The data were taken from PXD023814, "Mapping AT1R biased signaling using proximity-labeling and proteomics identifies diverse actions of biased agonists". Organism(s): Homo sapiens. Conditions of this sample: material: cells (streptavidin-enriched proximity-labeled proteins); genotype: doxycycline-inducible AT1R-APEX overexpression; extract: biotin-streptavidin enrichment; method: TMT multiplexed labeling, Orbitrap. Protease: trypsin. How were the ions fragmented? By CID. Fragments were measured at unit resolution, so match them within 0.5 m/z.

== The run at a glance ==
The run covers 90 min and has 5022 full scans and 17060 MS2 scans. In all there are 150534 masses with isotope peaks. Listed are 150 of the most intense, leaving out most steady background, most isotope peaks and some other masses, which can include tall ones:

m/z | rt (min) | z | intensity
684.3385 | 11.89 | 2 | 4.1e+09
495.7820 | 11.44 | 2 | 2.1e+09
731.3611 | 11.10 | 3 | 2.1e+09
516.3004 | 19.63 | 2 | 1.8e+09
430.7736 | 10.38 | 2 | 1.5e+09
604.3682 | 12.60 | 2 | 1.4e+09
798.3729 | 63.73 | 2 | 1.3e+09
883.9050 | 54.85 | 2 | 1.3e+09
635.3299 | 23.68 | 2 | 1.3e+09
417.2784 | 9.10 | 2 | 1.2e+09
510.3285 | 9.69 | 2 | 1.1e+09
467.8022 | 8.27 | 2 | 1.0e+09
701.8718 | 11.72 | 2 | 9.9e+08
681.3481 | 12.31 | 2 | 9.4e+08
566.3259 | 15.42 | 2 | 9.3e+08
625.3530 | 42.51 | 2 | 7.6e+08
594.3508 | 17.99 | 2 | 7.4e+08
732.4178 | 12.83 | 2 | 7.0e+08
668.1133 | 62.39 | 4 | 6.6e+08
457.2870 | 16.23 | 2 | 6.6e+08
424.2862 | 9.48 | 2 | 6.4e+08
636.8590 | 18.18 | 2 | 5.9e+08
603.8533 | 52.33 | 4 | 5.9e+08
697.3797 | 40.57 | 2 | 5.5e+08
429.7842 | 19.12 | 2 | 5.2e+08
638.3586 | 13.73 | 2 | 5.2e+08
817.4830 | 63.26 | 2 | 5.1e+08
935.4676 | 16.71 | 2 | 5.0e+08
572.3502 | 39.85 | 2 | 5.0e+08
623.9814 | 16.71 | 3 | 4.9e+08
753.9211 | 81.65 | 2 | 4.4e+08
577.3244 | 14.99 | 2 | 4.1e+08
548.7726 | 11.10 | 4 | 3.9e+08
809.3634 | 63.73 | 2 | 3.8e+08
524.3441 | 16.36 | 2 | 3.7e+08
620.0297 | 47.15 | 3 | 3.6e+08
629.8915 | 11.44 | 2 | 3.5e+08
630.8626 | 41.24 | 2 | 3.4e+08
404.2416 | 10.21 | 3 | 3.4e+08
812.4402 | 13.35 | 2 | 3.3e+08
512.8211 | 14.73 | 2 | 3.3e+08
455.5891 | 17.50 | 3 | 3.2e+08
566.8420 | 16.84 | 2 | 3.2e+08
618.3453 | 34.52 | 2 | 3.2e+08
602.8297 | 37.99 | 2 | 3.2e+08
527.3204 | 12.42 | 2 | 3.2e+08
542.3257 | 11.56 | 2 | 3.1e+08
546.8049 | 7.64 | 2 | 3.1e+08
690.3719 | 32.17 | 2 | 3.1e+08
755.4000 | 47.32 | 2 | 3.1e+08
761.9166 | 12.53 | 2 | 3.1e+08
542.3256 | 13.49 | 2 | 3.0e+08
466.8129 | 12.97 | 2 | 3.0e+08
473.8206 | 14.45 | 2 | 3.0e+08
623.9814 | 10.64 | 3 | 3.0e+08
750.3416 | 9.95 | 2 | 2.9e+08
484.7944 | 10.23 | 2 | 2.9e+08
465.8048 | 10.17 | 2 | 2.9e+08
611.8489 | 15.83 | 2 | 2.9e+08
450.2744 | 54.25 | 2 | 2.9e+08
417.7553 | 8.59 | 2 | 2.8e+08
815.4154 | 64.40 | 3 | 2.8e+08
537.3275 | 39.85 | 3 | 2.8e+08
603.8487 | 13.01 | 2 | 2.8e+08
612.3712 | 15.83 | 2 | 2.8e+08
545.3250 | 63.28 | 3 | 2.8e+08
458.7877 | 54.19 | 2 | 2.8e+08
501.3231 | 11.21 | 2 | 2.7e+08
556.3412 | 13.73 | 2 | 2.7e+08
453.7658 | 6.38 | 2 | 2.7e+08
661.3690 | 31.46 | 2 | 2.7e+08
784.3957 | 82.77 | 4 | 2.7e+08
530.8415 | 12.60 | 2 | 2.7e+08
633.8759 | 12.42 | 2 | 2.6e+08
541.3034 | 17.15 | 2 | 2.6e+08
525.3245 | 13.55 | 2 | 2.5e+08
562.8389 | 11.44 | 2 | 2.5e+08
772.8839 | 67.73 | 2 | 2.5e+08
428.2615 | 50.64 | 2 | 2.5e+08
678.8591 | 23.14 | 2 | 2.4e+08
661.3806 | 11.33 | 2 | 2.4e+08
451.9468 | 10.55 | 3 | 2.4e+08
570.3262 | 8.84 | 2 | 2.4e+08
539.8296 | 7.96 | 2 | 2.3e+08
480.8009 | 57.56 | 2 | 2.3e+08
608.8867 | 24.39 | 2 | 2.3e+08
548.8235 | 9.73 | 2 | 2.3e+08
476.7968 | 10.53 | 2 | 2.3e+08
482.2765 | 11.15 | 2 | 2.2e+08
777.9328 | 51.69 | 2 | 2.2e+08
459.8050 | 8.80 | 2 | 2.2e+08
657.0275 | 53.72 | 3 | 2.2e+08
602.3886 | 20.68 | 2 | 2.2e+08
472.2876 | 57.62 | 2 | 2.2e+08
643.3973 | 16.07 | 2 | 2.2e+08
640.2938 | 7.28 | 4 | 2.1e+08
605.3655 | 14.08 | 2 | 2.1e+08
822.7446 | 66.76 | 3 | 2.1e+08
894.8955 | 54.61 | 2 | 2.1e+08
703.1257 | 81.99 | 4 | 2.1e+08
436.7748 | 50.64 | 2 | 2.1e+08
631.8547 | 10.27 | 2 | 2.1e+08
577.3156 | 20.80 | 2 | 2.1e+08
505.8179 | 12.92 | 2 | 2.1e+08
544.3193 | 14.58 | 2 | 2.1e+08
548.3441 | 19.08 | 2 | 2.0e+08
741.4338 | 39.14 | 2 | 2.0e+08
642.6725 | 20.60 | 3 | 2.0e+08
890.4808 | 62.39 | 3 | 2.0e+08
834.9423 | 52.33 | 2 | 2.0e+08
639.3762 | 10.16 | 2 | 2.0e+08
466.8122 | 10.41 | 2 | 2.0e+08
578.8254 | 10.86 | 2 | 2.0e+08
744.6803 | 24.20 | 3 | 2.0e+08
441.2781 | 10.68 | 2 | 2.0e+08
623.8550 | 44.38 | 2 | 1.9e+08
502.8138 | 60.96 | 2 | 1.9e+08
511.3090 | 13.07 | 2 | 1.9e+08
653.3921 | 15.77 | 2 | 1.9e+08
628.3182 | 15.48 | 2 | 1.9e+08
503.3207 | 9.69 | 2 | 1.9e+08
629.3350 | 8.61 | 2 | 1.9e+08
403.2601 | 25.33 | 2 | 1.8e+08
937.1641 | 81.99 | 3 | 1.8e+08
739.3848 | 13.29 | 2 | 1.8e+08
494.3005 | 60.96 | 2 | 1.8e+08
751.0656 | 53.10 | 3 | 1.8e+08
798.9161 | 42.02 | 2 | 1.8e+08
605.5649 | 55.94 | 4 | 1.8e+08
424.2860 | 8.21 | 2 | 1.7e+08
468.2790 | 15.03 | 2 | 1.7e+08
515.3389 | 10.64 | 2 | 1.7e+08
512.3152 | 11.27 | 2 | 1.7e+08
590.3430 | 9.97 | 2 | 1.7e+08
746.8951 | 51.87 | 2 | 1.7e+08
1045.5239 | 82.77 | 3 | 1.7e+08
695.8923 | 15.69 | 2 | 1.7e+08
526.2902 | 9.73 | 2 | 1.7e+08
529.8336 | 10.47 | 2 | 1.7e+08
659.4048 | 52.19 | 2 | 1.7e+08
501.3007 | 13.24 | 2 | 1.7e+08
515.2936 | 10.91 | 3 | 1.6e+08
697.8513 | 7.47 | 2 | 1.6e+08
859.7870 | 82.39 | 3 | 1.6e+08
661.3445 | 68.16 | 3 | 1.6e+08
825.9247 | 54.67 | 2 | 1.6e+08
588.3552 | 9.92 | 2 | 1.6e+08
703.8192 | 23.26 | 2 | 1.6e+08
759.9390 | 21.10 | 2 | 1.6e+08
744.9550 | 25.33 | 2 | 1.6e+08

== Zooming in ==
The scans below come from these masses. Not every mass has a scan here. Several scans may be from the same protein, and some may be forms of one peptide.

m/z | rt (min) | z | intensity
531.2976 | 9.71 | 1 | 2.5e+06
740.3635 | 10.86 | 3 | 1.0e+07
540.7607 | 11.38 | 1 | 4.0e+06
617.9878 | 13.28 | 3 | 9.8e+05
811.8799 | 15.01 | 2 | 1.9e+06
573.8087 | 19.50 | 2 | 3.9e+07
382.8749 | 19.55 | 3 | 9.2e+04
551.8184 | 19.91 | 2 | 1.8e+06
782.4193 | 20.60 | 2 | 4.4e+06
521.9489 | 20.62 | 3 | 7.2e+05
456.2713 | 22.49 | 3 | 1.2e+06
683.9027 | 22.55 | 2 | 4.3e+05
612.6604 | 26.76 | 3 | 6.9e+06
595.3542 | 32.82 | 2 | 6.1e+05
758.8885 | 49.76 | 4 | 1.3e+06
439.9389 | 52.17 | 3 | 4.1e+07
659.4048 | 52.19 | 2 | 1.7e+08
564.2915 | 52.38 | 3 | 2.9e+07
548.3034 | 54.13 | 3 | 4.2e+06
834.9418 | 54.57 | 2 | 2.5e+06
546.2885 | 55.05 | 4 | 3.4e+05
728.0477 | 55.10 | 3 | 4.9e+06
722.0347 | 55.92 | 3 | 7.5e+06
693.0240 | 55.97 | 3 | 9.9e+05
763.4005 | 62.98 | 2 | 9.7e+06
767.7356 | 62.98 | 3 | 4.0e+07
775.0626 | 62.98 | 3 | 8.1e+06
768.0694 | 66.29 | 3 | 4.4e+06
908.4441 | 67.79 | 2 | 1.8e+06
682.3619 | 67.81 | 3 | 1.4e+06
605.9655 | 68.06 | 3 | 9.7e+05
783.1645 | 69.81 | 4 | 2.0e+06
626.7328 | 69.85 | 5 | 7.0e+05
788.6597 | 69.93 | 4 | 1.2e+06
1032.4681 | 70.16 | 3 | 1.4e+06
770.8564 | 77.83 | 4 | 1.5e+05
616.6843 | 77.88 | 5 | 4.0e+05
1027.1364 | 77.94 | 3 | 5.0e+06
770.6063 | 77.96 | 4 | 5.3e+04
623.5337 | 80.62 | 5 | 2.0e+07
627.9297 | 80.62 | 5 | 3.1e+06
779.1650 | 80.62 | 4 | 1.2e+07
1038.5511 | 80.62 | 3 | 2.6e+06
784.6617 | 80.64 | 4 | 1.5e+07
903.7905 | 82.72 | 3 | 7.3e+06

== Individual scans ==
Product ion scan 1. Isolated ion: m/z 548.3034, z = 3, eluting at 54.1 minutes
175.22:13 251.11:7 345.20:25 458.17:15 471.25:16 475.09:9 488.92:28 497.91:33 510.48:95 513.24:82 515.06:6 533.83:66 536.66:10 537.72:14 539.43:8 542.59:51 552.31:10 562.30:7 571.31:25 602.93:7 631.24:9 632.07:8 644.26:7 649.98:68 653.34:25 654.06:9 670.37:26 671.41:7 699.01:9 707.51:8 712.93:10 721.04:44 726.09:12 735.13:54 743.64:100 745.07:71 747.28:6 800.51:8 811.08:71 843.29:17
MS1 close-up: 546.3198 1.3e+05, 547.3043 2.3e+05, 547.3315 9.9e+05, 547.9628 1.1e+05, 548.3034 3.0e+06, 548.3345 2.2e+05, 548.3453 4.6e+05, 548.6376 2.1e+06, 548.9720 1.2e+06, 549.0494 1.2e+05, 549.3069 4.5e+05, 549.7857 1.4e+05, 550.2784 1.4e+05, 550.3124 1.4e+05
Peak labels: 175.22 y1; 552.31 y4; 536.66 y9++; 649.98 y11++; 345.20 b1; 458.17 b2; 571.31 b3; 670.37 b4; 602.93 b9++; 653.34 b10++; 735.13 b11++; 843.29 y7-NH3; 644.26 b10-H2O++; 726.09 b11-H2O++; 542.59 precursor-H2O+++; 671.41 b4 isotope
Possible sequences: {"[+229.1629]-DIIVIGNDITYR + a sodium ion in place of a proton (+21.982 Da) (site open)": "90%"}
Source protein: Acetyl-CoA carboxylase 1 (ACACA, Q13085)

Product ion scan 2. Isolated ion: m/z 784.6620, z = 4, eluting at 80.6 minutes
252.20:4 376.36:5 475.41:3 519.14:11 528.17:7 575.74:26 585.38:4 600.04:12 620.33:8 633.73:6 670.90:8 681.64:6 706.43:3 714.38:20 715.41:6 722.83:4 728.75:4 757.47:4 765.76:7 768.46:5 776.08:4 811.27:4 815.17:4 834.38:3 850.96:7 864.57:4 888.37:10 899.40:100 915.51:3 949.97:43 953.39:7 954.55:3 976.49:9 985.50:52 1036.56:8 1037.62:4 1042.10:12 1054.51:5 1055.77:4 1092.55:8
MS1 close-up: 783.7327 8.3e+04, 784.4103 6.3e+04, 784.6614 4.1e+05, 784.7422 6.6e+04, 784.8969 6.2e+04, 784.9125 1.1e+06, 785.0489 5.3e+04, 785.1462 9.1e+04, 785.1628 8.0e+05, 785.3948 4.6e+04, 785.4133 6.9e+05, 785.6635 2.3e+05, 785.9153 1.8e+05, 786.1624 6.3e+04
Peak labels: 376.36 y1; 475.41 y2; 706.43 y4; 834.38 y5; 985.50 y6; 899.40 y13++; 600.04 y13+++; 585.38 b3; 714.38 b4; 953.39 b7; 1054.51 b8; 864.57 b6-H2O; 1036.56 b8-H2O; 757.47 a5; 715.41 b4 isotope; 954.55 b7 isotope; 1037.62 b8-H2O isotope
Possible sequences: {"[+229.1629]-IIEEAPATIATPAVFEHMEQC[+57.0215]AVK[+229.1629] plus a sodium ion in place of a proton (+21.982 Da), site not determined": "90%"}
Source protein: Acetyl-CoA carboxylase 1 (ACACA, Q13085)

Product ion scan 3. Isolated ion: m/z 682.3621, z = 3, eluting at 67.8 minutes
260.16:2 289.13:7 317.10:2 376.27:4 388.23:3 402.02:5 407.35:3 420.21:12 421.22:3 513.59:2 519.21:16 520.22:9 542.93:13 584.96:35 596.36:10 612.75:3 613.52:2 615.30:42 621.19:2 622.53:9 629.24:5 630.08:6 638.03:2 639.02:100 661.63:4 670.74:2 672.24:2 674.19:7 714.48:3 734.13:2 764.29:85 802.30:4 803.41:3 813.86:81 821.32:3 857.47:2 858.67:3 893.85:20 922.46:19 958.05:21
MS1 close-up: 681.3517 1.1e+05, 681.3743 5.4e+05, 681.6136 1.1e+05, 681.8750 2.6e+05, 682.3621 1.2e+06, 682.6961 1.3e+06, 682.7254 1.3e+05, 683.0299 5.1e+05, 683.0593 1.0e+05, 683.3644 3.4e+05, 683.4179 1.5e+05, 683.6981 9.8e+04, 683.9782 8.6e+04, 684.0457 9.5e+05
Peak labels: 260.16 y3; 420.21 y4; 519.21 y5; 407.35 b5++; 714.48 b11++; 764.29 b12++; 813.86 b13++; 893.85 b14++; 922.46 b15++; 421.22 y4 isotope
Possible sequences: {"[+229.1629]-VQAERPDTMLGVVC[+57.0215]GAL": "99%"}
Source protein: Acetyl-CoA carboxylase 1 (ACACA, Q13085)

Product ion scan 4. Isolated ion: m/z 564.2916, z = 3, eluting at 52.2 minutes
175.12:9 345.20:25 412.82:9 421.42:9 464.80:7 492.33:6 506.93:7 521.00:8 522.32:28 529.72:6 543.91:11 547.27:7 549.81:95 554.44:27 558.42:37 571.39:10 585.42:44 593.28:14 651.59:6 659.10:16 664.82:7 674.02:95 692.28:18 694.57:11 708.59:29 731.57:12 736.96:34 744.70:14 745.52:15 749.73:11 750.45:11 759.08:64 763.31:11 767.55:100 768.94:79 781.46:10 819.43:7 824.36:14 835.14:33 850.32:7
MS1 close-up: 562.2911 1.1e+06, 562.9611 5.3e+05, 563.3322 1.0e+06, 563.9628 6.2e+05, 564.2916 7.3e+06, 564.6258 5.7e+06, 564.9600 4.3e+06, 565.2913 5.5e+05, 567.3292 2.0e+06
Peak labels: 175.12 y1; 522.32 y4; 421.42 y7++; 464.80 y8++; 549.81 y10++; 674.02 y12++; 345.20 b1; 492.33 b2; 593.28 b3; 692.28 b4; 763.31 b5; 850.32 b6; 585.42 b9++; 659.10 b10++; 708.59 b11++; 759.08 b12++; 824.36 y7-NH3; 664.82 y12-H2O++; 745.52 b5-H2O; 558.42 precursor-H2O+++
Possible sequences: {"[+229.1629]-DFTVASPAEFVTR plus a sodium ion in place of a proton (+21.982 Da), site not determined": "90%"}
Source protein: Acetyl-CoA carboxylase 1 (ACACA, Q13085) (or a close relative)

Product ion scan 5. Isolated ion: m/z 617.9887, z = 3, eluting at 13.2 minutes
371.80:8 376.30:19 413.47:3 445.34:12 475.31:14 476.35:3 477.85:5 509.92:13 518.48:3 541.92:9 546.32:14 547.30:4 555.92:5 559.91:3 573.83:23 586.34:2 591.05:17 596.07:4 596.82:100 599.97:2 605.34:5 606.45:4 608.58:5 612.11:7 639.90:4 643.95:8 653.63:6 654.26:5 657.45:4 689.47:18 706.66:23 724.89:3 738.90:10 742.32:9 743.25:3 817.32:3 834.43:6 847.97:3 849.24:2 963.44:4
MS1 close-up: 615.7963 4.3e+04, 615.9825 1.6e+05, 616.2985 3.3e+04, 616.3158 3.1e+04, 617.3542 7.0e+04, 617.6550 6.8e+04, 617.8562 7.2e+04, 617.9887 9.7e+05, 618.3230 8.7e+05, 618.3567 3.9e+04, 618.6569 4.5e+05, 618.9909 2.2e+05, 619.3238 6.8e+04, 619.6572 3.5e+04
Compared with scan 2, this peptide measures about 1283.67 Da lighter. Shared peaks include scan 2's y1, y2 and y5.
Peak labels: 376.30 y1; 475.31 y2; 546.32 y3; 834.43 y5; 963.44 y6; 555.92 y7++; 605.34 b3; 742.32 b4; 371.80 b4++; 445.34 b5++; 509.92 b6++; 573.83 b7++; 689.47 b9++; 738.90 b10++; 547.30 y3 isotope; 743.25 b4 isotope
Possible sequences: {"[+229.1629]-VFEHM[+15.9949]EQC[+57.0215]AVK[+229.1629]": "99%"}
Source protein: Acetyl-CoA carboxylase 1 (ACACA, Q13085)

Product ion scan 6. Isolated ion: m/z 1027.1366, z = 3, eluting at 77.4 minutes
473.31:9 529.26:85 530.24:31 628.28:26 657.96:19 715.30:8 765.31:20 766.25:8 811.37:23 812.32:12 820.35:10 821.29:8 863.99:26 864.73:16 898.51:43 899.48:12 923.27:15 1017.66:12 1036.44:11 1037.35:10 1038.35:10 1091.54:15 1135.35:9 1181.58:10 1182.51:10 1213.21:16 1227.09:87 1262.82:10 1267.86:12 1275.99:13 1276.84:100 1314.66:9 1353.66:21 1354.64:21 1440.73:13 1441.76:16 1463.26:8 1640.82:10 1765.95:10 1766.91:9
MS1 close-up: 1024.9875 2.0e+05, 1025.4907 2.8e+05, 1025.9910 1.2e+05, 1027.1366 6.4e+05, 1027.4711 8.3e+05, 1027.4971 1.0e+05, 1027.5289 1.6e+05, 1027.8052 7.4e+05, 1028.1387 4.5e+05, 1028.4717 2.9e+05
Peak labels: 529.26 y4; 628.28 y5; 765.31 y6; 923.27 y8; 1038.35 y9; 1314.66 y11; 657.96 y11++; 715.30 y12++; 820.35 y14++; 863.99 y15++; 1091.54 y19++; 1135.35 y20++; 1213.21 y22++; 811.37 b5; 898.51 b6; 1181.58 b8; 1353.66 b10; 1440.73 b11; 1765.95 b14; 1275.99 b21++; 530.24 y4 isotope; 766.25 y6 isotope; 812.32 b5 isotope; 899.48 b6 isotope; 1354.64 b10 isotope; 1766.91 b14 isotope
Possible sequences: {"[+229.1629]-MMYGVSPWGDSPIDFEDSAHVPC[+57.0215]PR": "99%"}
Source protein: Acetyl-CoA carboxylase 1 (ACACA, Q13085)

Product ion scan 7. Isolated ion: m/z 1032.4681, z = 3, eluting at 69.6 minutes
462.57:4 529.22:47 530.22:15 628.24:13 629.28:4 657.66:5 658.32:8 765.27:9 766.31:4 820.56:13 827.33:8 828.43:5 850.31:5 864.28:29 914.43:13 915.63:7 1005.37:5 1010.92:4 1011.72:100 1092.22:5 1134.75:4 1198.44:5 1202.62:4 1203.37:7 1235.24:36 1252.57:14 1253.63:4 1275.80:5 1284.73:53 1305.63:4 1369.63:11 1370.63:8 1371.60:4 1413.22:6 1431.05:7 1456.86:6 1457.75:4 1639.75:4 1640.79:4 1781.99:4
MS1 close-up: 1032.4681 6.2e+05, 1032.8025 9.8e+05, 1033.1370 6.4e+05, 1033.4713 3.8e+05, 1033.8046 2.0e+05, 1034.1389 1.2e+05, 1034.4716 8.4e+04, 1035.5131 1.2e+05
Peak labels: 529.22 y4; 628.24 y5; 765.27 y6; 1639.75 y14; 820.56 y14++; 864.28 y15++; 827.33 b5; 914.43 b6; 1011.72 b7; 1369.63 b10; 1456.86 b11; 1781.99 b14; 530.22 y4 isotope; 629.28 y5 isotope; 766.31 y6 isotope; 828.43 b5 isotope; 1370.63 b10 isotope; 1457.75 b11 isotope; 1640.79 y14 isotope
Possible sequences: {"[+229.1629]-MM[+15.9949]YGVSPWGDSPIDFEDSAHVPC[+57.0215]PR": "50%", "[+229.1629]-M[+15.9949]MYGVSPWGDSPIDFEDSAHVPC[+57.0215]PR": "40%"}
Too few site-determining ions to place the modification firmly.
Source protein: Acetyl-CoA carboxylase 1 (ACACA, Q13085)

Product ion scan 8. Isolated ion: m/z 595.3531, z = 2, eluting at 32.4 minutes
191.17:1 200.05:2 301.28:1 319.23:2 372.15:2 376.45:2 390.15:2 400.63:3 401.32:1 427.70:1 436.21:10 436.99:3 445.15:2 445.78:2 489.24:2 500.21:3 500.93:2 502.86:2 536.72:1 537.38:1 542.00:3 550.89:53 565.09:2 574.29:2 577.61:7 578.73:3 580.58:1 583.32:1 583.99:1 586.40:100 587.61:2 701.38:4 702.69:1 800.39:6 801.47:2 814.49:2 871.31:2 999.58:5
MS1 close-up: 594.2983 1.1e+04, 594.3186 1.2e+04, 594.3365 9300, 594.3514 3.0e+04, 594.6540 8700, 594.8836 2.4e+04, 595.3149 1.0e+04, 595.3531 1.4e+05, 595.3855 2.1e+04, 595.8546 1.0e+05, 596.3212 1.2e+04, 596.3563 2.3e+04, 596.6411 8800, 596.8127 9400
Peak labels: 390.15 y4; 489.24 y5; 701.38 b5; 800.39 b6; 436.21 b7++; 999.58 b8; 586.40 precursor-H2O++; 801.47 b6 isotope
Possible sequences: {"[+229.1629]-IASSIVAQTA": "99%"}
Source protein: Acetyl-CoA carboxylase 1 (ACACA, Q13085)

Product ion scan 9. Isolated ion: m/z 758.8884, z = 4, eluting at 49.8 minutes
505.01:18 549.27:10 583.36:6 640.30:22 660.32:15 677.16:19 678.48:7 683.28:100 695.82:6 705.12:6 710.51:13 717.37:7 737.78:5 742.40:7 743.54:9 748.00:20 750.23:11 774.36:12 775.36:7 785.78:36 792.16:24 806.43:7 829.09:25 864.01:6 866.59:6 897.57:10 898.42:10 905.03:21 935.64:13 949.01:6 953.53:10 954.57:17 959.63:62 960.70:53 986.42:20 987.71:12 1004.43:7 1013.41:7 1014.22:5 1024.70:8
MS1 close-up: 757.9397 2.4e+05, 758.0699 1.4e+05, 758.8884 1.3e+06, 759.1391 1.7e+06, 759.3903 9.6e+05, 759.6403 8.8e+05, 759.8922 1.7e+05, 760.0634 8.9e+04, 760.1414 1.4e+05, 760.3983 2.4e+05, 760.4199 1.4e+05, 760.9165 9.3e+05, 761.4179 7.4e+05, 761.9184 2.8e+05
Peak labels: 549.27 y4; 806.43 y6; 949.01 y15++; 683.28 y16+++; 897.57 y22+++; 660.32 b4; 774.36 b5; 986.42 b7; 898.42 b12++; 775.36 b5 isotope
Possible sequences: {"[+229.1629]-ITSENPDEGFK[+229.1629]PSSGTVQELNFR with a sodium ion in place of a proton (+21.982 Da) (unlocalised)": "90%"}
Source protein: Acetyl-CoA carboxylase 1 (ACACA, Q13085) (or a close relative)

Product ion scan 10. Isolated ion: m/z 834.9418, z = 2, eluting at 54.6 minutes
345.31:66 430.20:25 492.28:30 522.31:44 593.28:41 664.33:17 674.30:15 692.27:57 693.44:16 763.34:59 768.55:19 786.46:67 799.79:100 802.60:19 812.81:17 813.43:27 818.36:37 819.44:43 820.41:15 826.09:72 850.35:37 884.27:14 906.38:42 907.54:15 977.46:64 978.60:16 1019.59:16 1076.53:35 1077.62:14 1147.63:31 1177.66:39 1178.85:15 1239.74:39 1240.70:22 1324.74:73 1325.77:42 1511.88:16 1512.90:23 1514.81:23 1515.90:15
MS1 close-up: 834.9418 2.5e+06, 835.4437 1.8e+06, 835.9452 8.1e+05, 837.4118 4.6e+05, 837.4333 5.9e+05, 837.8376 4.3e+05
Compared with scan 4, the neutral mass is about 21.98 Da lighter. The peaks in common include that scan's b1, b2, b3, b4, b5, b6 and y4.
Peak labels: 522.31 y4; 819.44 y7; 906.38 y8; 977.46 y9; 1076.53 y10; 1177.66 y11; 1324.74 y12; 345.31 b1; 492.28 b2; 593.28 b3; 692.27 b4; 763.34 b5; 850.35 b6; 1147.63 b9; 674.30 b4-H2O; 664.33 a4; 826.09 precursor-H2O++; 693.44 b4 isotope; 820.41 y7 isotope; 907.54 y8 isotope; 978.60 y9 isotope; 1077.62 y10 isotope; 1178.85 y11 isotope; 1325.77 y12 isotope
Possible sequences: {"[+229.1629]-DFTVASPAEFVTR": "99%"}
Source protein: Acetyl-CoA carboxylase 1 (ACACA, Q13085) (or a close relative)

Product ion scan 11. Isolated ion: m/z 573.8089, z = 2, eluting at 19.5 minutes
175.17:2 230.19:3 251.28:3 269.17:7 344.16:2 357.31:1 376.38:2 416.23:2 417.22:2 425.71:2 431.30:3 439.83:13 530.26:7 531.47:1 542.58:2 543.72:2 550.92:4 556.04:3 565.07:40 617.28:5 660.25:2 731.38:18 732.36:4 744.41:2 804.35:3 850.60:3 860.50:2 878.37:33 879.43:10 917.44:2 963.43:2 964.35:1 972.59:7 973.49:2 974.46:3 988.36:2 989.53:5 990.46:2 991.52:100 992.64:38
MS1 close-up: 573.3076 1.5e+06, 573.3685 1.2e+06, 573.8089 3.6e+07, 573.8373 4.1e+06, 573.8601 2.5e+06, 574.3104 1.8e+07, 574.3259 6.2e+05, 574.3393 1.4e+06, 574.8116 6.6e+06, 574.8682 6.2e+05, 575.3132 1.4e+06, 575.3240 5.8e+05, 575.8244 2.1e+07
Peak labels: 269.17 y2; 416.23 y3; 344.16 b1; 431.30 b2; 731.38 b5; 878.37 b6; 991.52 b7; 251.28 y2-H2O; 974.46 b7-NH3; 963.43 a7; 565.07 precursor-H2O++; 732.36 b5 isotope; 879.43 b6 isotope; 992.64 b7 isotope
Possible sequences: {"[+229.1629]-NSVSNFLH": "99%"}
Source protein: Acetyl-CoA carboxylase 1 (ACACA, Q13085)

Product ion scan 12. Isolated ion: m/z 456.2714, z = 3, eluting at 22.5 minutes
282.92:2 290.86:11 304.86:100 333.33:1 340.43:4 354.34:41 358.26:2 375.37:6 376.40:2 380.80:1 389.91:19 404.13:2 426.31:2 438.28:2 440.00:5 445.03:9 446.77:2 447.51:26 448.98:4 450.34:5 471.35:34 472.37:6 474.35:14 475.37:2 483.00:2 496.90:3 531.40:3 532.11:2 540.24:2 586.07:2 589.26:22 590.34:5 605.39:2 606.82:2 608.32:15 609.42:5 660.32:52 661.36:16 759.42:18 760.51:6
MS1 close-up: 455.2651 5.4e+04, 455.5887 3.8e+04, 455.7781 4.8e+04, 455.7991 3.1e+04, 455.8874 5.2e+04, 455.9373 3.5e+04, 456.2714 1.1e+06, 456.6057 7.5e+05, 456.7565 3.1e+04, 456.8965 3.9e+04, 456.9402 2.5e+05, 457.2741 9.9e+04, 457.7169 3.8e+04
Peak labels: 474.35 y4; 589.26 y5; 660.32 y6; 759.42 y7; 448.98 y8++; 358.26 b2; 471.35 b3; 608.32 b4; 304.86 b4++; 354.34 b5++; 389.91 b6++; 447.51 b7++; 472.37 b3 isotope; 475.37 y4 isotope; 609.42 b4 isotope; 661.36 y6 isotope
Possible sequences: {"[+229.1629]-GALHVADVSLR": "99%"}
Source protein: Acetyl-CoA carboxylase 1 (ACACA, Q13085)

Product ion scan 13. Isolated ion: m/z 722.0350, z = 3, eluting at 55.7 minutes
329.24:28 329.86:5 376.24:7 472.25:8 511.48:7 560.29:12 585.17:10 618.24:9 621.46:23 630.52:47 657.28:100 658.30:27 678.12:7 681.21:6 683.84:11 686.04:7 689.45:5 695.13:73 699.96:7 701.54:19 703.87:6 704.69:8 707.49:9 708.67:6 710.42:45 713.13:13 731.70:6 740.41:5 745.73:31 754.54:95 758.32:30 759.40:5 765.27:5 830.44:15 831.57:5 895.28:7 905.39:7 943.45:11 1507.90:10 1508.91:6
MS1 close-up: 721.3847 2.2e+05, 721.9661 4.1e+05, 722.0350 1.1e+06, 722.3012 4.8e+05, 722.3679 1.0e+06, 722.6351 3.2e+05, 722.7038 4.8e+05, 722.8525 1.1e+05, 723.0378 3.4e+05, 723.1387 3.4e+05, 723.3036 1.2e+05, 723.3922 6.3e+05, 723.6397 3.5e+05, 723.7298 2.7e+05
Peak labels: 560.29 y4; 657.28 y5; 329.24 y5++; 758.32 y6; 905.39 y7; 618.24 b4; 830.44 b6; 943.45 b7; 472.25 b7++; 630.52 b10++; 703.87 b11++; 1507.90 b12; 754.54 b12++; 740.41 y6-H2O; 621.46 b10-H2O++; 695.13 b11-H2O++; 745.73 b12-H2O++; 689.45 a5; 658.30 y5 isotope; 759.40 y6 isotope; 1508.91 b12 isotope
Possible sequences: {"[+229.1629]-SVSDVLLDNSFTPPC[+57.0215]QR": "99%"}
Source protein: Acetyl-CoA carboxylase 1 (ACACA, Q13085)

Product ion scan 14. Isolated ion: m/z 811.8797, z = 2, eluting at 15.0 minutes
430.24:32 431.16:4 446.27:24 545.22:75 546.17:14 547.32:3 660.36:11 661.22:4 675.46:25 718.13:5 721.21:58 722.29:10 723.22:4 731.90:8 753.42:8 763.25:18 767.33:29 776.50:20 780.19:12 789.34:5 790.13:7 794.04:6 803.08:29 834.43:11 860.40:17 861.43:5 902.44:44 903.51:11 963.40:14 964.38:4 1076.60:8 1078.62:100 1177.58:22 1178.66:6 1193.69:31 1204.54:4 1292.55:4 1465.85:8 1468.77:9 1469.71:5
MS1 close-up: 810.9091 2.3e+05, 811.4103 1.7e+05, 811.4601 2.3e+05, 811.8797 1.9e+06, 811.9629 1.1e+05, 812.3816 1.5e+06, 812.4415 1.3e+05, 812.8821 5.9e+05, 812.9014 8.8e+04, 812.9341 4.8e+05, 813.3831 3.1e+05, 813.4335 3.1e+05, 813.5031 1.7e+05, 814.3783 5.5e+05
Peak labels: 430.24 y4; 545.22 y5; 660.36 y6; 789.34 y7; 902.44 y8; 1177.58 y10; 1292.55 y11; 446.27 b2; 721.21 b4; 834.43 b5; 963.40 b6; 1078.62 b7; 1193.69 b8; 675.46 b9++; 731.90 b10++; 767.33 b11++; 803.08 precursor-H2O++; 431.16 y4 isotope; 546.17 y5 isotope; 661.22 y6 isotope; 722.29 b4 isotope; 903.51 y8 isotope; 964.38 b6 isotope; 1178.66 y10 isotope
Possible sequences: {"[+229.1629]-TDC[+57.0215]DIEDDRLAA": "99%"}
Source protein: Acetyl-CoA carboxylase 1 (ACACA, Q13085)

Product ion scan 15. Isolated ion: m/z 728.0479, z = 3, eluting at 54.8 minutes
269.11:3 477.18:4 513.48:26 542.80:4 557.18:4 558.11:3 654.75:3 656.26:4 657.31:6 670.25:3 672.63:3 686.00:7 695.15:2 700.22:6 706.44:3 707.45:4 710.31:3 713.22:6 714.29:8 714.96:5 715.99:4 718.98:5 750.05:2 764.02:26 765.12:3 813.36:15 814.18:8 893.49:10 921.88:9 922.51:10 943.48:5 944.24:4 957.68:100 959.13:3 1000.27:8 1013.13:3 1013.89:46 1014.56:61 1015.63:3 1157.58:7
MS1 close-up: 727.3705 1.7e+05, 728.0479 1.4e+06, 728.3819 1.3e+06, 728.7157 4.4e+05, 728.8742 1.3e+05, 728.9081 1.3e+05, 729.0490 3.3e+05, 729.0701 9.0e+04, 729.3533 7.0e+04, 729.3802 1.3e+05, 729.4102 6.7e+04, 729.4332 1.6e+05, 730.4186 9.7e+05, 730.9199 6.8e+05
Against scan 3, the neutral mass is about 137.06 Da heavier. The peaks in common include scan 3's b11++ and b12++. Moved by the same mass: that scan's y4 to 557.18 (y5 here), y5 to 656.26 (y6 here).
Peak labels: 269.11 y2; 557.18 y5; 656.26 y6; 1157.58 y11; 657.31 b4; 513.48 b7++; 714.29 b11++; 764.02 b12++; 921.88 b15++; 957.68 b16++; 1013.89 b17++; 813.36 b5 or b13++; 893.49 b14++ or b6-NH3
Possible sequences: {"[+229.1629]-VQAERPDTMLGVVC[+57.0215]GALH": "99%"}
Source protein: Acetyl-CoA carboxylase 1 (ACACA, Q13085)

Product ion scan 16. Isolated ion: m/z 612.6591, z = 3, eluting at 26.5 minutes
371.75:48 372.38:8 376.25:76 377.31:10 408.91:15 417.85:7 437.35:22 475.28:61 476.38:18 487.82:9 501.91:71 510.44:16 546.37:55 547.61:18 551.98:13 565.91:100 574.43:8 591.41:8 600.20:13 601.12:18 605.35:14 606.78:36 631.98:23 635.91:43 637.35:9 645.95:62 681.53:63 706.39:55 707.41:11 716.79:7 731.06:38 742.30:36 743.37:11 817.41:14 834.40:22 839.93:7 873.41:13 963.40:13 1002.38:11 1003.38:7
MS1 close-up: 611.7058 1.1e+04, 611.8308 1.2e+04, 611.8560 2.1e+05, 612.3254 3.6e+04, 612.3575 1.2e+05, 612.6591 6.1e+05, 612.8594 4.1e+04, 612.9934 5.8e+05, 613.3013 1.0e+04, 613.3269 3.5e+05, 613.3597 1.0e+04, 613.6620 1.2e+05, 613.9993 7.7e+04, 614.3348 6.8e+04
Against scan 5, this peptide measures about 15.99 Da lighter. Shared peaks include that scan's b3, b4, b4++, y1, y2, y3, y5 and y6. Shifted by that mass, divided by the ion's charge: scan 5's b5++ to 437.35, b6++ to 501.91, b7++ to 565.91, b9++ to 681.53, b10++ to 731.06.
Peak labels: 376.25 y1; 475.28 y2; 546.37 y3; 706.39 y4; 834.40 y5; 417.85 y5++; 963.40 y6; 605.35 b3; 742.30 b4; 371.75 b4++; 873.41 b5; 437.35 b5++; 1002.38 b6; 501.91 b6++; 565.91 b7++; 645.95 b8++; 681.53 b9++; 731.06 b10++; 817.41 y5-NH3; 606.78 precursor-H2O+++; 377.31 y1 isotope; 707.41 y4 isotope; 743.37 b4 isotope; 1003.38 b6 isotope
Possible sequences: {"[+229.1629]-VFEHMEQC[+57.0215]AVK[+229.1629]": "99%"}
Source protein: Acetyl-CoA carboxylase 1 (ACACA, Q13085)

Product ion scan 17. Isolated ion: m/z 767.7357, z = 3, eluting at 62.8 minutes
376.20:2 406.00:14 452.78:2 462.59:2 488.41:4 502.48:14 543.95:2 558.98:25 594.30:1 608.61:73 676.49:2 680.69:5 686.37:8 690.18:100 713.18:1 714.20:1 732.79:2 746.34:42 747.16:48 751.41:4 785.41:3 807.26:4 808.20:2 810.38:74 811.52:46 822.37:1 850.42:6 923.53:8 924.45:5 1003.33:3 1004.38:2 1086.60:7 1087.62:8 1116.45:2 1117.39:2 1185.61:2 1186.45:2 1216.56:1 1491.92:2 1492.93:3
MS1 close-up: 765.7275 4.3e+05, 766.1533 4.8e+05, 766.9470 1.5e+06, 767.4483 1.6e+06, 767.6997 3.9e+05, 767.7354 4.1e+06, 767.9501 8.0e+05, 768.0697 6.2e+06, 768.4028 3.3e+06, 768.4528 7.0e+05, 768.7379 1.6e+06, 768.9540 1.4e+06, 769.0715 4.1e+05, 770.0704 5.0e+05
Peak labels: 488.41 y4; 810.38 y7; 406.00 y7++; 923.53 y8; 1086.60 y9; 543.95 y9++; 1185.61 y10; 807.26 b4; 1003.33 b6; 502.48 b6++; 1116.45 b7; 558.98 b7++; 608.61 b8++; 690.18 b9++; 746.34 b10++; 680.69 b9-H2O++; 808.20 b4 isotope; 811.52 y7 isotope; 924.45 y8 isotope; 1004.38 b6 isotope; 1186.45 y10 isotope
Possible sequences: {"[+229.1629]-EC[+57.0215]C[+57.0215]QPVLVYIPPQAELR": "99%"}
Source protein: Acetyl-CoA carboxylase 1 (ACACA, Q13085)

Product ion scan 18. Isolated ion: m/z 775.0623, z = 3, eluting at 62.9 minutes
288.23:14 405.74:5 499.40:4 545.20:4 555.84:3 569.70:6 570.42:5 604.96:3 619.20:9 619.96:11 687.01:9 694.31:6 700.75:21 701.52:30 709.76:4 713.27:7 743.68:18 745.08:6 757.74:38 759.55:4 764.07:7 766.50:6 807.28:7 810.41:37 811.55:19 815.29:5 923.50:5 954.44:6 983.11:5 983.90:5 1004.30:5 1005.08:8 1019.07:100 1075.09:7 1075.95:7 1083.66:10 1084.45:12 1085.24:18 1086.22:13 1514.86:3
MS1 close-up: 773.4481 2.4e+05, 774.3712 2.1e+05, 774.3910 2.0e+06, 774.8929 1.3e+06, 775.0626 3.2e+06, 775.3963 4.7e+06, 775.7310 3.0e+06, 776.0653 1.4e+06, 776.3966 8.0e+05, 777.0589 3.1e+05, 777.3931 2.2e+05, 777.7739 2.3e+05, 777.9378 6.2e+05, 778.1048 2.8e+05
Peak labels: no assignments
Possible sequences: not identified

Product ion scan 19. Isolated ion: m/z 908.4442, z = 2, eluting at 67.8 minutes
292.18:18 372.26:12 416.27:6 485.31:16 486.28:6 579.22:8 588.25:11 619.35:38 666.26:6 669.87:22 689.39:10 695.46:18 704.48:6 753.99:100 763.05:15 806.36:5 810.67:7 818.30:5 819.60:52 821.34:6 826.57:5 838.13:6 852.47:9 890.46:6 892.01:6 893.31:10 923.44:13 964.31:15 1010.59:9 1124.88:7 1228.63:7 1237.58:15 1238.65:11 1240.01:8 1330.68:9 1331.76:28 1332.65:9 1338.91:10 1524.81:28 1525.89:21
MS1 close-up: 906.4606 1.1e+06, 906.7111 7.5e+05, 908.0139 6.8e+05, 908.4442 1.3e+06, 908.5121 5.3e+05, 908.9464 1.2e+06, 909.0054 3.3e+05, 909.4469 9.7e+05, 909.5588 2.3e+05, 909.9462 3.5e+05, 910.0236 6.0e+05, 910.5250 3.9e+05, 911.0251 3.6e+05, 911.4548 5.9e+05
Peak labels: 292.18 y2; 579.22 y5; 806.36 y7; 893.31 y8; 964.31 y9; 689.39 b4; 852.47 b5; 923.44 b6; 1010.59 b7; 1237.58 b9; 1338.91 b10; 1524.81 b12; 1238.65 b9 isotope; 1525.89 b12 isotope
Possible sequences: {"[+229.1629]-EMAQYASNITSVLC[+57.0215]": "99%"}
Source protein: Acetyl-CoA carboxylase 1 (ACACA, Q13085)

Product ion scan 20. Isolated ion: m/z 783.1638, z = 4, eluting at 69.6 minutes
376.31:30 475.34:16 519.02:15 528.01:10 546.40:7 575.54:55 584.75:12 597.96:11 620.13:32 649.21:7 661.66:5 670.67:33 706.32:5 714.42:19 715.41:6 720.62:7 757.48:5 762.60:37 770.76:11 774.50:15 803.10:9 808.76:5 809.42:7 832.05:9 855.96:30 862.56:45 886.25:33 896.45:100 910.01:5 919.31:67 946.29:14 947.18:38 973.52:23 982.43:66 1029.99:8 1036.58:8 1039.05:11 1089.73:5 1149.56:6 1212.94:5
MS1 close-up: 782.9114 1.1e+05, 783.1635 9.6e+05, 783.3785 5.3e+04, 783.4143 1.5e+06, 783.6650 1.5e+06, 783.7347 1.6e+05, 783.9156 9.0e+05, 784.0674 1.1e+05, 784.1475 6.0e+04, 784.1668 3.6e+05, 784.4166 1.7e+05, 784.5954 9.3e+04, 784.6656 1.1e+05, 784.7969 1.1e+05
Compared with scan 5, this peptide measures about 1277.68 Da heavier. Shared peaks include that scan's y1, y2 and y3. Moved by the same mass, divided by the ion's charge: that scan's b7++ to 1212.94 (b20++ here).
Peak labels: 376.31 y1; 475.34 y2; 546.40 y3; 706.32 y4; 762.60 y10++; 597.96 y13+++; 982.43 y15++; 714.42 b4; 528.01 b8++; 620.13 b10++; 670.67 b11++; 1212.94 b20++; 1036.58 b8-H2O; 1149.56 b9-H2O; 757.48 a5; 946.29 y14++ or y6-NH3; 1029.99 y16-NH3++ or y16-H2O++; 715.41 b4 isotope
Possible sequences: {"[+229.1629]-IIEEAPATIATPAVFEHM[+15.9949]EQC[+57.0215]AVK[+229.1629]": "90%"}
Source protein: Acetyl-CoA carboxylase 1 (ACACA, Q13085)

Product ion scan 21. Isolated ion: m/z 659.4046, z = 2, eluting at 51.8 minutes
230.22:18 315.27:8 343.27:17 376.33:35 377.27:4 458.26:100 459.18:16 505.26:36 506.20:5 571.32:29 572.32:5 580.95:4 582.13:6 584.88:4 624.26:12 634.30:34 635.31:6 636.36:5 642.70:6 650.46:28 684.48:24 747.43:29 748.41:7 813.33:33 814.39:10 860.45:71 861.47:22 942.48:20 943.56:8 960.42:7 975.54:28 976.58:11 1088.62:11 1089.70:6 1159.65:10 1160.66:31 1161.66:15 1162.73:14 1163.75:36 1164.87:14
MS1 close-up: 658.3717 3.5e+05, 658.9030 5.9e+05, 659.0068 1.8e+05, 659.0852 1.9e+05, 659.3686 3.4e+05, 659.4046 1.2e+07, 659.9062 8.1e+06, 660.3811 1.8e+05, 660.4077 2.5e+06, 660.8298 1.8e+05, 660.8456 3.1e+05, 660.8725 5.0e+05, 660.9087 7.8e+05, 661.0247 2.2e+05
Peak labels: 376.33 y1; 505.26 y2; 634.30 y3; 747.43 y4; 860.45 y5; 975.54 y6; 343.27 b1; 458.26 b2; 571.32 b3; 684.48 b4; 813.33 b5; 942.48 b6; 315.27 a1; 650.46 precursor-H2O++; 377.27 y1 isotope; 459.18 b2 isotope; 506.20 y2 isotope; 572.32 b3 isotope; 635.31 y3 isotope; 748.41 y4 isotope; 814.39 b5 isotope; 861.47 y5 isotope; 943.56 b6 isotope; 976.58 y6 isotope
Possible sequences: {"[+229.1629]-LDLLEEK[+229.1629]": "99%"}
Source protein: Acetyl-CoA carboxylase 1 (ACACA, Q13085)

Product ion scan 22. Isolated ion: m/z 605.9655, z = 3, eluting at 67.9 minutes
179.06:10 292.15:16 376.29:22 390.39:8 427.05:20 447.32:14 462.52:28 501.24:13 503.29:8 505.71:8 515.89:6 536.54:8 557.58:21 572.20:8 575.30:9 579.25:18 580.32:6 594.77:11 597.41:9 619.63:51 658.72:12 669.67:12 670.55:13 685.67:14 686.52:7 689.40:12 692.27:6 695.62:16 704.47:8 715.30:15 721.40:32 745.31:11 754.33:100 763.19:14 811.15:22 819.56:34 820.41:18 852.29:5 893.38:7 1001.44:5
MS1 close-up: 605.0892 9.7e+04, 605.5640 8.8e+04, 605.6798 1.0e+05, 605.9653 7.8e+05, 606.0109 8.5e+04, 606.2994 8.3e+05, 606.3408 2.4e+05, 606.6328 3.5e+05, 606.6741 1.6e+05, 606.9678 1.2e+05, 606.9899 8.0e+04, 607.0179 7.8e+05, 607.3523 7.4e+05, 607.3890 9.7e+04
Same neutral mass as scan 19, in a different charge state and at about the same time. Recurring here: scan 19's b4, b5, y2, y5 and y8.
Peak labels: 179.06 y1; 292.15 y2; 579.25 y5; 692.27 y6; 893.38 y8; 689.40 b4; 852.29 b5; 505.71 b7++; 619.63 b9++; 669.67 b10++; 763.19 b12++; 819.56 b13++; 704.47 b11-H2O++; 754.33 b12-H2O++; 580.32 y5 isotope
Possible sequences: {"[+229.1629]-EMAQYASNITSVLC[+57.0215]": "90%"}
Source protein: Acetyl-CoA carboxylase 1 (ACACA, Q13085)

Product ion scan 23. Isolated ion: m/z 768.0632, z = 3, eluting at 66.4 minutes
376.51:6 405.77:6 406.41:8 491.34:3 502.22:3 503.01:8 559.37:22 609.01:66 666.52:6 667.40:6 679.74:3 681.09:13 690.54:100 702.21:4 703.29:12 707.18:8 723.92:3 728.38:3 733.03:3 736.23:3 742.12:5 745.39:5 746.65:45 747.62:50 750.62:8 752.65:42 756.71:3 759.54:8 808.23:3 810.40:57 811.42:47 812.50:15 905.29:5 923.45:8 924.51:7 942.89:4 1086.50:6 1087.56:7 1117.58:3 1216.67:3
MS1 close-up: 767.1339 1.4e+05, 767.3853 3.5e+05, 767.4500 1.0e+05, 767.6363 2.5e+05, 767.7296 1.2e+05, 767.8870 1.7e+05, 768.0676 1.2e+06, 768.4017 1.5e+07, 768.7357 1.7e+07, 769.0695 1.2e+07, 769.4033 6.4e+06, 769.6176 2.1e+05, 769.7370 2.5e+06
Against scan 17, the neutral mass is about 0.98 Da heavier. Shared peaks include that scan's b7++, b8++, b9++, b10++, y7, y7++, y8 and y9.
Peak labels: 810.40 y7; 405.77 y7++; 923.45 y8; 1086.50 y9; 747.62 y13++; 808.23 b4; 905.29 b5; 1117.58 b7; 559.37 b7++; 1216.67 b8; 609.01 b8++; 690.54 b9++; 746.65 b10++; 681.09 b9-H2O++
Possible sequences: {"[+229.1629]-EC[+57.0215]C[+57.0215]Q[+0.9840]PVLVYIPPQAELR": "90%"}
Source protein: Acetyl-CoA carboxylase 1 (ACACA, Q13085)

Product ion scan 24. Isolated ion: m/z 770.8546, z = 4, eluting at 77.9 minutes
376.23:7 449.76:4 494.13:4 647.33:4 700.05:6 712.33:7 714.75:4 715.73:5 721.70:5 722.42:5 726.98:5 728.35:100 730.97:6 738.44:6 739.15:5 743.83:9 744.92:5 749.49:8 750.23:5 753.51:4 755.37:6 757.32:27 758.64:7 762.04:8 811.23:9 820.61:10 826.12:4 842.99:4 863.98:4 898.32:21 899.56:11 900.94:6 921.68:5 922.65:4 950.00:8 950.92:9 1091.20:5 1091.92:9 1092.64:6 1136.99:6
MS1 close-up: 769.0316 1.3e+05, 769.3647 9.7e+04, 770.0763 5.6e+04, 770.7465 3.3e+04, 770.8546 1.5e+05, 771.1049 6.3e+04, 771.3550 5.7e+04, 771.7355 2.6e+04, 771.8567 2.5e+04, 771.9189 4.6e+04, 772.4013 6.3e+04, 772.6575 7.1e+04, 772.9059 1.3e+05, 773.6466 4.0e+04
Peak labels: 820.61 y14++; 863.98 y15++; 950.00 y17++; 1091.92 y19++; 728.35 y19+++; 757.32 y20+++; 712.33 b4; 811.23 b5; 898.32 b6
Possible sequences: {"[+229.1629]-MMYGVSPWGDSPIDFEDSAHVPC[+57.0215]PR selected as M+1": "90%"}
Source protein: Acetyl-CoA carboxylase 1 (ACACA, Q13085)

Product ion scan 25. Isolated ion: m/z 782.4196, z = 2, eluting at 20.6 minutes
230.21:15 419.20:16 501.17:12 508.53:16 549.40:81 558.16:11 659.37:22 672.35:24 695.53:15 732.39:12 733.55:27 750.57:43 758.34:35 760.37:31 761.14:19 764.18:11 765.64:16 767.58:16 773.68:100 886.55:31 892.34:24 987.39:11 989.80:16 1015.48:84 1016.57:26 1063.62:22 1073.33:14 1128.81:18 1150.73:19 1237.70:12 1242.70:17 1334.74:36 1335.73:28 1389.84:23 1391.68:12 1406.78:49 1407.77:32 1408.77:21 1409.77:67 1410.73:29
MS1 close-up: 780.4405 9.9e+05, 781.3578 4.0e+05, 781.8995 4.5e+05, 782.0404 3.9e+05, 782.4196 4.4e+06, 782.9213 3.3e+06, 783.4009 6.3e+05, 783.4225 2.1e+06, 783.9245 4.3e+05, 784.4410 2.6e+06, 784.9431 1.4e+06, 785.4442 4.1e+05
Peak labels: 549.40 y4; 1063.62 y9; 1150.73 y10; 1237.70 y11; 501.17 b3; 558.16 b4; 659.37 b5; 758.34 b6; 886.55 b7; 1015.48 b8; 1128.81 b9; 1242.70 b10; 1389.84 b11; 419.20 y3-NH3; 773.68 precursor-H2O++; 1016.57 b8 isotope
Possible sequences: {"[+229.1629]-PSSGTVQELNFR": "99%"}
Source protein: Acetyl-CoA carboxylase 1 (ACACA, Q13085) (or a close relative)

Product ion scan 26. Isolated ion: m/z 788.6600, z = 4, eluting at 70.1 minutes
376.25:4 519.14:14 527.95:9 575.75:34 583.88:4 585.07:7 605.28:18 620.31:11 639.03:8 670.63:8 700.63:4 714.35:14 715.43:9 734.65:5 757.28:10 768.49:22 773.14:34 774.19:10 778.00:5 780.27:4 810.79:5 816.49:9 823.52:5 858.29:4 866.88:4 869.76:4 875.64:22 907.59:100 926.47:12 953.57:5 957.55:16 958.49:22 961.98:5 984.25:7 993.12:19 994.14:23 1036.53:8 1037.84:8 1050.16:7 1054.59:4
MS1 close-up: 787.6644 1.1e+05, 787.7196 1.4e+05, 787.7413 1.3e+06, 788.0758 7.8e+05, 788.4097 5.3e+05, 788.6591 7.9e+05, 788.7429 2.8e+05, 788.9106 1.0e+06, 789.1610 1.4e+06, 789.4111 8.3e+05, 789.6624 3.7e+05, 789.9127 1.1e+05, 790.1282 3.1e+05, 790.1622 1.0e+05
Peak labels: 376.25 y1; 773.14 y10++; 858.29 y12++; 605.28 y13+++; 957.55 y14++; 639.03 y14+++; 993.12 y15++; 714.35 b4; 953.57 b7; 1054.59 b8; 527.95 b8++; 670.63 b11++; 816.49 y5-H2O; 1036.53 b8-H2O; 715.43 b4 isotope
Possible sequences: {"[+229.1629]-IIEEAPATIATPAVFEHM[+15.9949]EQC[+57.0215]AVK[+229.1629] + a sodium ion in place of a proton (+21.982 Da) (site open)": "40%", "anything else": "60%"}
Source protein: Acetyl-CoA carboxylase 1 (ACACA, Q13085), if the peptide is right

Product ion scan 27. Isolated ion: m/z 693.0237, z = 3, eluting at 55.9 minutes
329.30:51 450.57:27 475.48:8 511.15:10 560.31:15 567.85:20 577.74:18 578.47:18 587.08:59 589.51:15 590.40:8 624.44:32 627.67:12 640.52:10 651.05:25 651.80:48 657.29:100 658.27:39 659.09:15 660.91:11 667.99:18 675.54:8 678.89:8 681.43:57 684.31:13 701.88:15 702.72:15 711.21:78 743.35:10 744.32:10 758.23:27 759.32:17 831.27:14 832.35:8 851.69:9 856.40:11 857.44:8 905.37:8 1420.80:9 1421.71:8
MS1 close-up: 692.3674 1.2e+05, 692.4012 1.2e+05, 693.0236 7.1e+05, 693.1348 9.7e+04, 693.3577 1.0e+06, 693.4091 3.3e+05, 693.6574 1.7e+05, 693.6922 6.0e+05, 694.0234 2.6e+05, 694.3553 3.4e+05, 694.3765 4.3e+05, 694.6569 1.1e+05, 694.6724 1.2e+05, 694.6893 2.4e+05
Compared with scan 13, the neutral mass is about 87.03 Da lighter. The peaks in common include scan 13's y4, y5, y6 and y7. Moved by the same mass, divided by the ion's charge: that scan's b6 to 743.35 (b5 here), b7 to 856.40 (b6 here), b10++ to 587.08 (b9++ here), b12 to 1420.80 (b11 here), b12++ to 711.21 (b11++ here).
Peak labels: 560.31 y4; 657.29 y5; 758.23 y6; 905.37 y7; 667.99 y11++; 831.27 y14++; 329.30 b1; 743.35 b5; 856.40 b6; 587.08 b9++; 1420.80 b11; 711.21 b11++; 577.74 b9-H2O++; 701.88 b11-H2O++; 658.27 y5 isotope; 759.32 y6 isotope; 857.44 b6 isotope; 1421.71 b11 isotope
Possible sequences: {"[+229.1629]-VSDVLLDNSFTPPC[+57.0215]QR": "99%"}
Source protein: Acetyl-CoA carboxylase 1 (ACACA, Q13085)

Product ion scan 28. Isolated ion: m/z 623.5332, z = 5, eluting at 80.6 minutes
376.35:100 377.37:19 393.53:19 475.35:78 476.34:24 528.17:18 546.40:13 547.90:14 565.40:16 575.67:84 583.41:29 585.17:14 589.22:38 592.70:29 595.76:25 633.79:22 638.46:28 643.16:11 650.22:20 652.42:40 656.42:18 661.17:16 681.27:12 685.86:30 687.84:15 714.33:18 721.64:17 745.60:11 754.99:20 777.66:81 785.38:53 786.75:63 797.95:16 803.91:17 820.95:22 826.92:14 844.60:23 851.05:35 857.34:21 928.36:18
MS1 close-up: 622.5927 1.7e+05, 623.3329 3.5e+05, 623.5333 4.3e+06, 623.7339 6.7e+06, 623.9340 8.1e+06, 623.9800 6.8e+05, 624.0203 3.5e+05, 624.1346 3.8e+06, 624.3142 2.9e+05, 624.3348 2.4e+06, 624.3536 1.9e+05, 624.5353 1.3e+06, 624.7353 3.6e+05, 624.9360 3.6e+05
Relative to scan 20, this peptide measures about 16.00 Da lighter. Recurring here: scan 20's b4, y1, y2 and y3.
Peak labels: 376.35 y1; 475.35 y2; 546.40 y3; 547.90 y7++; 585.17 b3; 714.33 b4; 785.38 b5; 803.91 b14++ or y11++; 377.37 y1 isotope; 476.34 y2 isotope
Possible sequences: {"[+229.1629]-IIEEAPATIATPAVFEHMEQC[+57.0215]AVK[+229.1629]": "90%"}
Source protein: Acetyl-CoA carboxylase 1 (ACACA, Q13085)

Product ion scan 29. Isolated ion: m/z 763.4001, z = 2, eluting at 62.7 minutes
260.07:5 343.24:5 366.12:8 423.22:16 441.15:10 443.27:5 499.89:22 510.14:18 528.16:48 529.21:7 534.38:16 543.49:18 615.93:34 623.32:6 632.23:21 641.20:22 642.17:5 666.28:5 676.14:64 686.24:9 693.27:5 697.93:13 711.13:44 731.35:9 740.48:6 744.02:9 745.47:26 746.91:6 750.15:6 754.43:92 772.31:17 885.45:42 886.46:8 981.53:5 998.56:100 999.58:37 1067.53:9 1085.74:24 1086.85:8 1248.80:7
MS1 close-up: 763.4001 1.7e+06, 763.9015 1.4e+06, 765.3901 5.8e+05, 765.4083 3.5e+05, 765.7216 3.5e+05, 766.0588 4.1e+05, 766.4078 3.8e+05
Peak labels: 441.15 y4; 528.16 y5; 641.20 y6; 343.24 b1; 772.31 b6; 885.45 b7; 998.56 b8; 1085.74 b9; 1248.80 b10; 260.07 y3-H2O; 510.14 y5-H2O; 623.32 y6-H2O; 1067.53 b9-H2O; 529.21 y5 isotope; 642.17 y6 isotope; 886.46 b7 isotope; 999.58 b8 isotope; 1086.85 b9 isotope
Possible sequences: {"[+229.1629]-LSDGGLLLSYDGS": "99%"}
Source protein: Acetyl-CoA carboxylase 1 (ACACA, Q13085)

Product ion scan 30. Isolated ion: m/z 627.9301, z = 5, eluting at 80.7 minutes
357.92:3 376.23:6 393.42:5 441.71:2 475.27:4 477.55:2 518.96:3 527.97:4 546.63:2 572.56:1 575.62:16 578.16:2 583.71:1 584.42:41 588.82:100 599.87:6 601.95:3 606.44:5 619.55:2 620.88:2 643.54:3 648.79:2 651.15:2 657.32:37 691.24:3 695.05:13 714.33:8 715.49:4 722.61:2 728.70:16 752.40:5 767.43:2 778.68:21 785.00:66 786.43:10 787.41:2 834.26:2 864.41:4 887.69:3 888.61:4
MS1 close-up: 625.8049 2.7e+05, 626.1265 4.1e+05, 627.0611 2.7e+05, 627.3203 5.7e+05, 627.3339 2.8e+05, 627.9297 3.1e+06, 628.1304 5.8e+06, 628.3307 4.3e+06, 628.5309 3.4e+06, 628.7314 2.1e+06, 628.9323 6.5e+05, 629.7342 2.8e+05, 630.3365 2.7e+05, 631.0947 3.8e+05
Peak labels: 376.23 y1; 475.27 y2; 657.32 y15+++; 695.05 y16+++; 728.70 y17+++; 714.33 b4; 584.42 b9++; 767.43 b5-H2O; 864.41 b6-H2O; 778.68 y19-H2O+++ or y19-NH3+++; 715.49 b4 isotope
Possible sequences: {"[+229.1629]-IIEEAPATIATPAVFEHMEQC[+57.0215]AVK[+229.1629] with a sodium ion in place of a proton (+21.982 Da); the site is not settled": "40%", "anything else": "60%"}
Source protein: Acetyl-CoA carboxylase 1 (ACACA, Q13085), if the peptide is right

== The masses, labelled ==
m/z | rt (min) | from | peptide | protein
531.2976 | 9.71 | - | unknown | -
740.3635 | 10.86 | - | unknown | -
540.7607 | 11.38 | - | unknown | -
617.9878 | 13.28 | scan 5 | [+229.1629]-VFEHM[+15.9949]EQC[+57.0215]AVK[+229.1629] | ACACA
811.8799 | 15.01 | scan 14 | [+229.1629]-TDC[+57.0215]DIEDDRLAA | ACACA
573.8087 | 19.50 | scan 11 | [+229.1629]-NSVSNFLH | ACACA
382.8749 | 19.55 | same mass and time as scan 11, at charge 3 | [+229.1629]-NSVSNFLH | ACACA
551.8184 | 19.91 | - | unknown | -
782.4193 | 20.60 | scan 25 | [+229.1629]-PSSGTVQELNFR | ACACA (or a close relative)
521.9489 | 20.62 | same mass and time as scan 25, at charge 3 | [+229.1629]-PSSGTVQELNFR | ACACA (or a close relative)
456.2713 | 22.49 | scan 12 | [+229.1629]-GALHVADVSLR | ACACA
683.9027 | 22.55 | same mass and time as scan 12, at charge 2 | [+229.1629]-GALHVADVSLR | ACACA
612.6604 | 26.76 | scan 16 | [+229.1629]-VFEHMEQC[+57.0215]AVK[+229.1629] | ACACA
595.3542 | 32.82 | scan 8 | [+229.1629]-IASSIVAQTA | ACACA
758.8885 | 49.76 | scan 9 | [+229.1629]-ITSENPDEGFK[+229.1629]PSSGTVQELNFR plus a sodium ion in place of a proton (+21.982 Da), site not determined | ACACA (or a close relative)
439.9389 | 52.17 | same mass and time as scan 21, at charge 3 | [+229.1629]-LDLLEEK[+229.1629] | ACACA
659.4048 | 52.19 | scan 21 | [+229.1629]-LDLLEEK[+229.1629] | ACACA
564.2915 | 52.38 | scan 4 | [+229.1629]-DFTVASPAEFVTR plus a sodium ion in place of a proton (+21.982 Da), site not determined | ACACA (or a close relative)
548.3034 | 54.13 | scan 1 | [+229.1629]-DIIVIGNDITYR, carrying a sodium ion in place of a proton (+21.982 Da) at an undetermined site | ACACA
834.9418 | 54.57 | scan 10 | [+229.1629]-DFTVASPAEFVTR | ACACA (or a close relative)
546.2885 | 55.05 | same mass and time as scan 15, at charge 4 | [+229.1629]-VQAERPDTMLGVVC[+57.0215]GALH | ACACA
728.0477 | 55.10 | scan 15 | [+229.1629]-VQAERPDTMLGVVC[+57.0215]GALH | ACACA
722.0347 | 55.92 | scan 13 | [+229.1629]-SVSDVLLDNSFTPPC[+57.0215]QR | ACACA
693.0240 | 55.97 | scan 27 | [+229.1629]-VSDVLLDNSFTPPC[+57.0215]QR | ACACA
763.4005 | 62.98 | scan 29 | [+229.1629]-LSDGGLLLSYDGS | ACACA
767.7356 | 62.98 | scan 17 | [+229.1629]-EC[+57.0215]C[+57.0215]QPVLVYIPPQAELR | ACACA
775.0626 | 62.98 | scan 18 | unknown | -
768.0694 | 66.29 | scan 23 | [+229.1629]-EC[+57.0215]C[+57.0215]Q[+0.9840]PVLVYIPPQAELR | ACACA
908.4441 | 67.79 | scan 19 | [+229.1629]-EMAQYASNITSVLC[+57.0215] | ACACA
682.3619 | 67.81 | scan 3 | [+229.1629]-VQAERPDTMLGVVC[+57.0215]GAL | ACACA
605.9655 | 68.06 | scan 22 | [+229.1629]-EMAQYASNITSVLC[+57.0215] | ACACA
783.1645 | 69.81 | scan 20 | [+229.1629]-IIEEAPATIATPAVFEHM[+15.9949]EQC[+57.0215]AVK[+229.1629] | ACACA
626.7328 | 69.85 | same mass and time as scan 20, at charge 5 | [+229.1629]-IIEEAPATIATPAVFEHM[+15.9949]EQC[+57.0215]AVK[+229.1629] | ACACA
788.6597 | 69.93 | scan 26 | [+229.1629]-IIEEAPATIATPAVFEHM[+15.9949]EQC[+57.0215]AVK[+229.1629] and a sodium ion in place of a proton (+21.982 Da), position not fixed by the fragments (only a guess) | ACACA, if the peptide is right
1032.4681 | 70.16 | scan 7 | [+229.1629]-MM[+15.9949]YGVSPWGDSPIDFEDSAHVPC[+57.0215]PR (site uncertain) | ACACA
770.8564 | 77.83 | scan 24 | [+229.1629]-MMYGVSPWGDSPIDFEDSAHVPC[+57.0215]PR selected as M+1 | ACACA
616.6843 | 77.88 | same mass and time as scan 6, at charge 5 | [+229.1629]-MMYGVSPWGDSPIDFEDSAHVPC[+57.0215]PR | ACACA
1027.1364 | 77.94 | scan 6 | [+229.1629]-MMYGVSPWGDSPIDFEDSAHVPC[+57.0215]PR | ACACA
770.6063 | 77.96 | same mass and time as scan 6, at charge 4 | [+229.1629]-MMYGVSPWGDSPIDFEDSAHVPC[+57.0215]PR | ACACA
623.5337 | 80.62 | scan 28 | [+229.1629]-IIEEAPATIATPAVFEHMEQC[+57.0215]AVK[+229.1629] | ACACA
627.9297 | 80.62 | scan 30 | [+229.1629]-IIEEAPATIATPAVFEHMEQC[+57.0215]AVK[+229.1629], carrying a sodium ion in place of a proton (+21.982 Da) at an undetermined site (only a guess) | ACACA, if the peptide is right
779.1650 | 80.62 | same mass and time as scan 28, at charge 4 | [+229.1629]-IIEEAPATIATPAVFEHMEQC[+57.0215]AVK[+229.1629] | ACACA
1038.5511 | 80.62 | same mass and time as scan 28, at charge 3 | [+229.1629]-IIEEAPATIATPAVFEHMEQC[+57.0215]AVK[+229.1629] | ACACA
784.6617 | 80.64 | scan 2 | [+229.1629]-IIEEAPATIATPAVFEHMEQC[+57.0215]AVK[+229.1629] with a sodium ion in place of a proton (+21.982 Da) (unlocalised) | ACACA
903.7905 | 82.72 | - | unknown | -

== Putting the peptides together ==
- Scans 1, 2, 3, 4, 5, 6, 7, 8, 9, 10, 11, 12, 13, 14, 15, 16, 17, 19, 20, 21, 22, 23, 24, 25, 27, 28 and 29: 19 peptides of Acetyl-CoA carboxylase 1 (ACACA, Q13085). These scans cover residues 39-45, 99-111, 244-253, 387-410, 478-502, 510-532, 621-653, 709-721, 921-934, 1216-1232, 1295-1306, 1676-1687 and 2073-2089 of its 2346 residues. 3 of the peptides could also come from a close relative. Scans 26 and 30 may belong here too.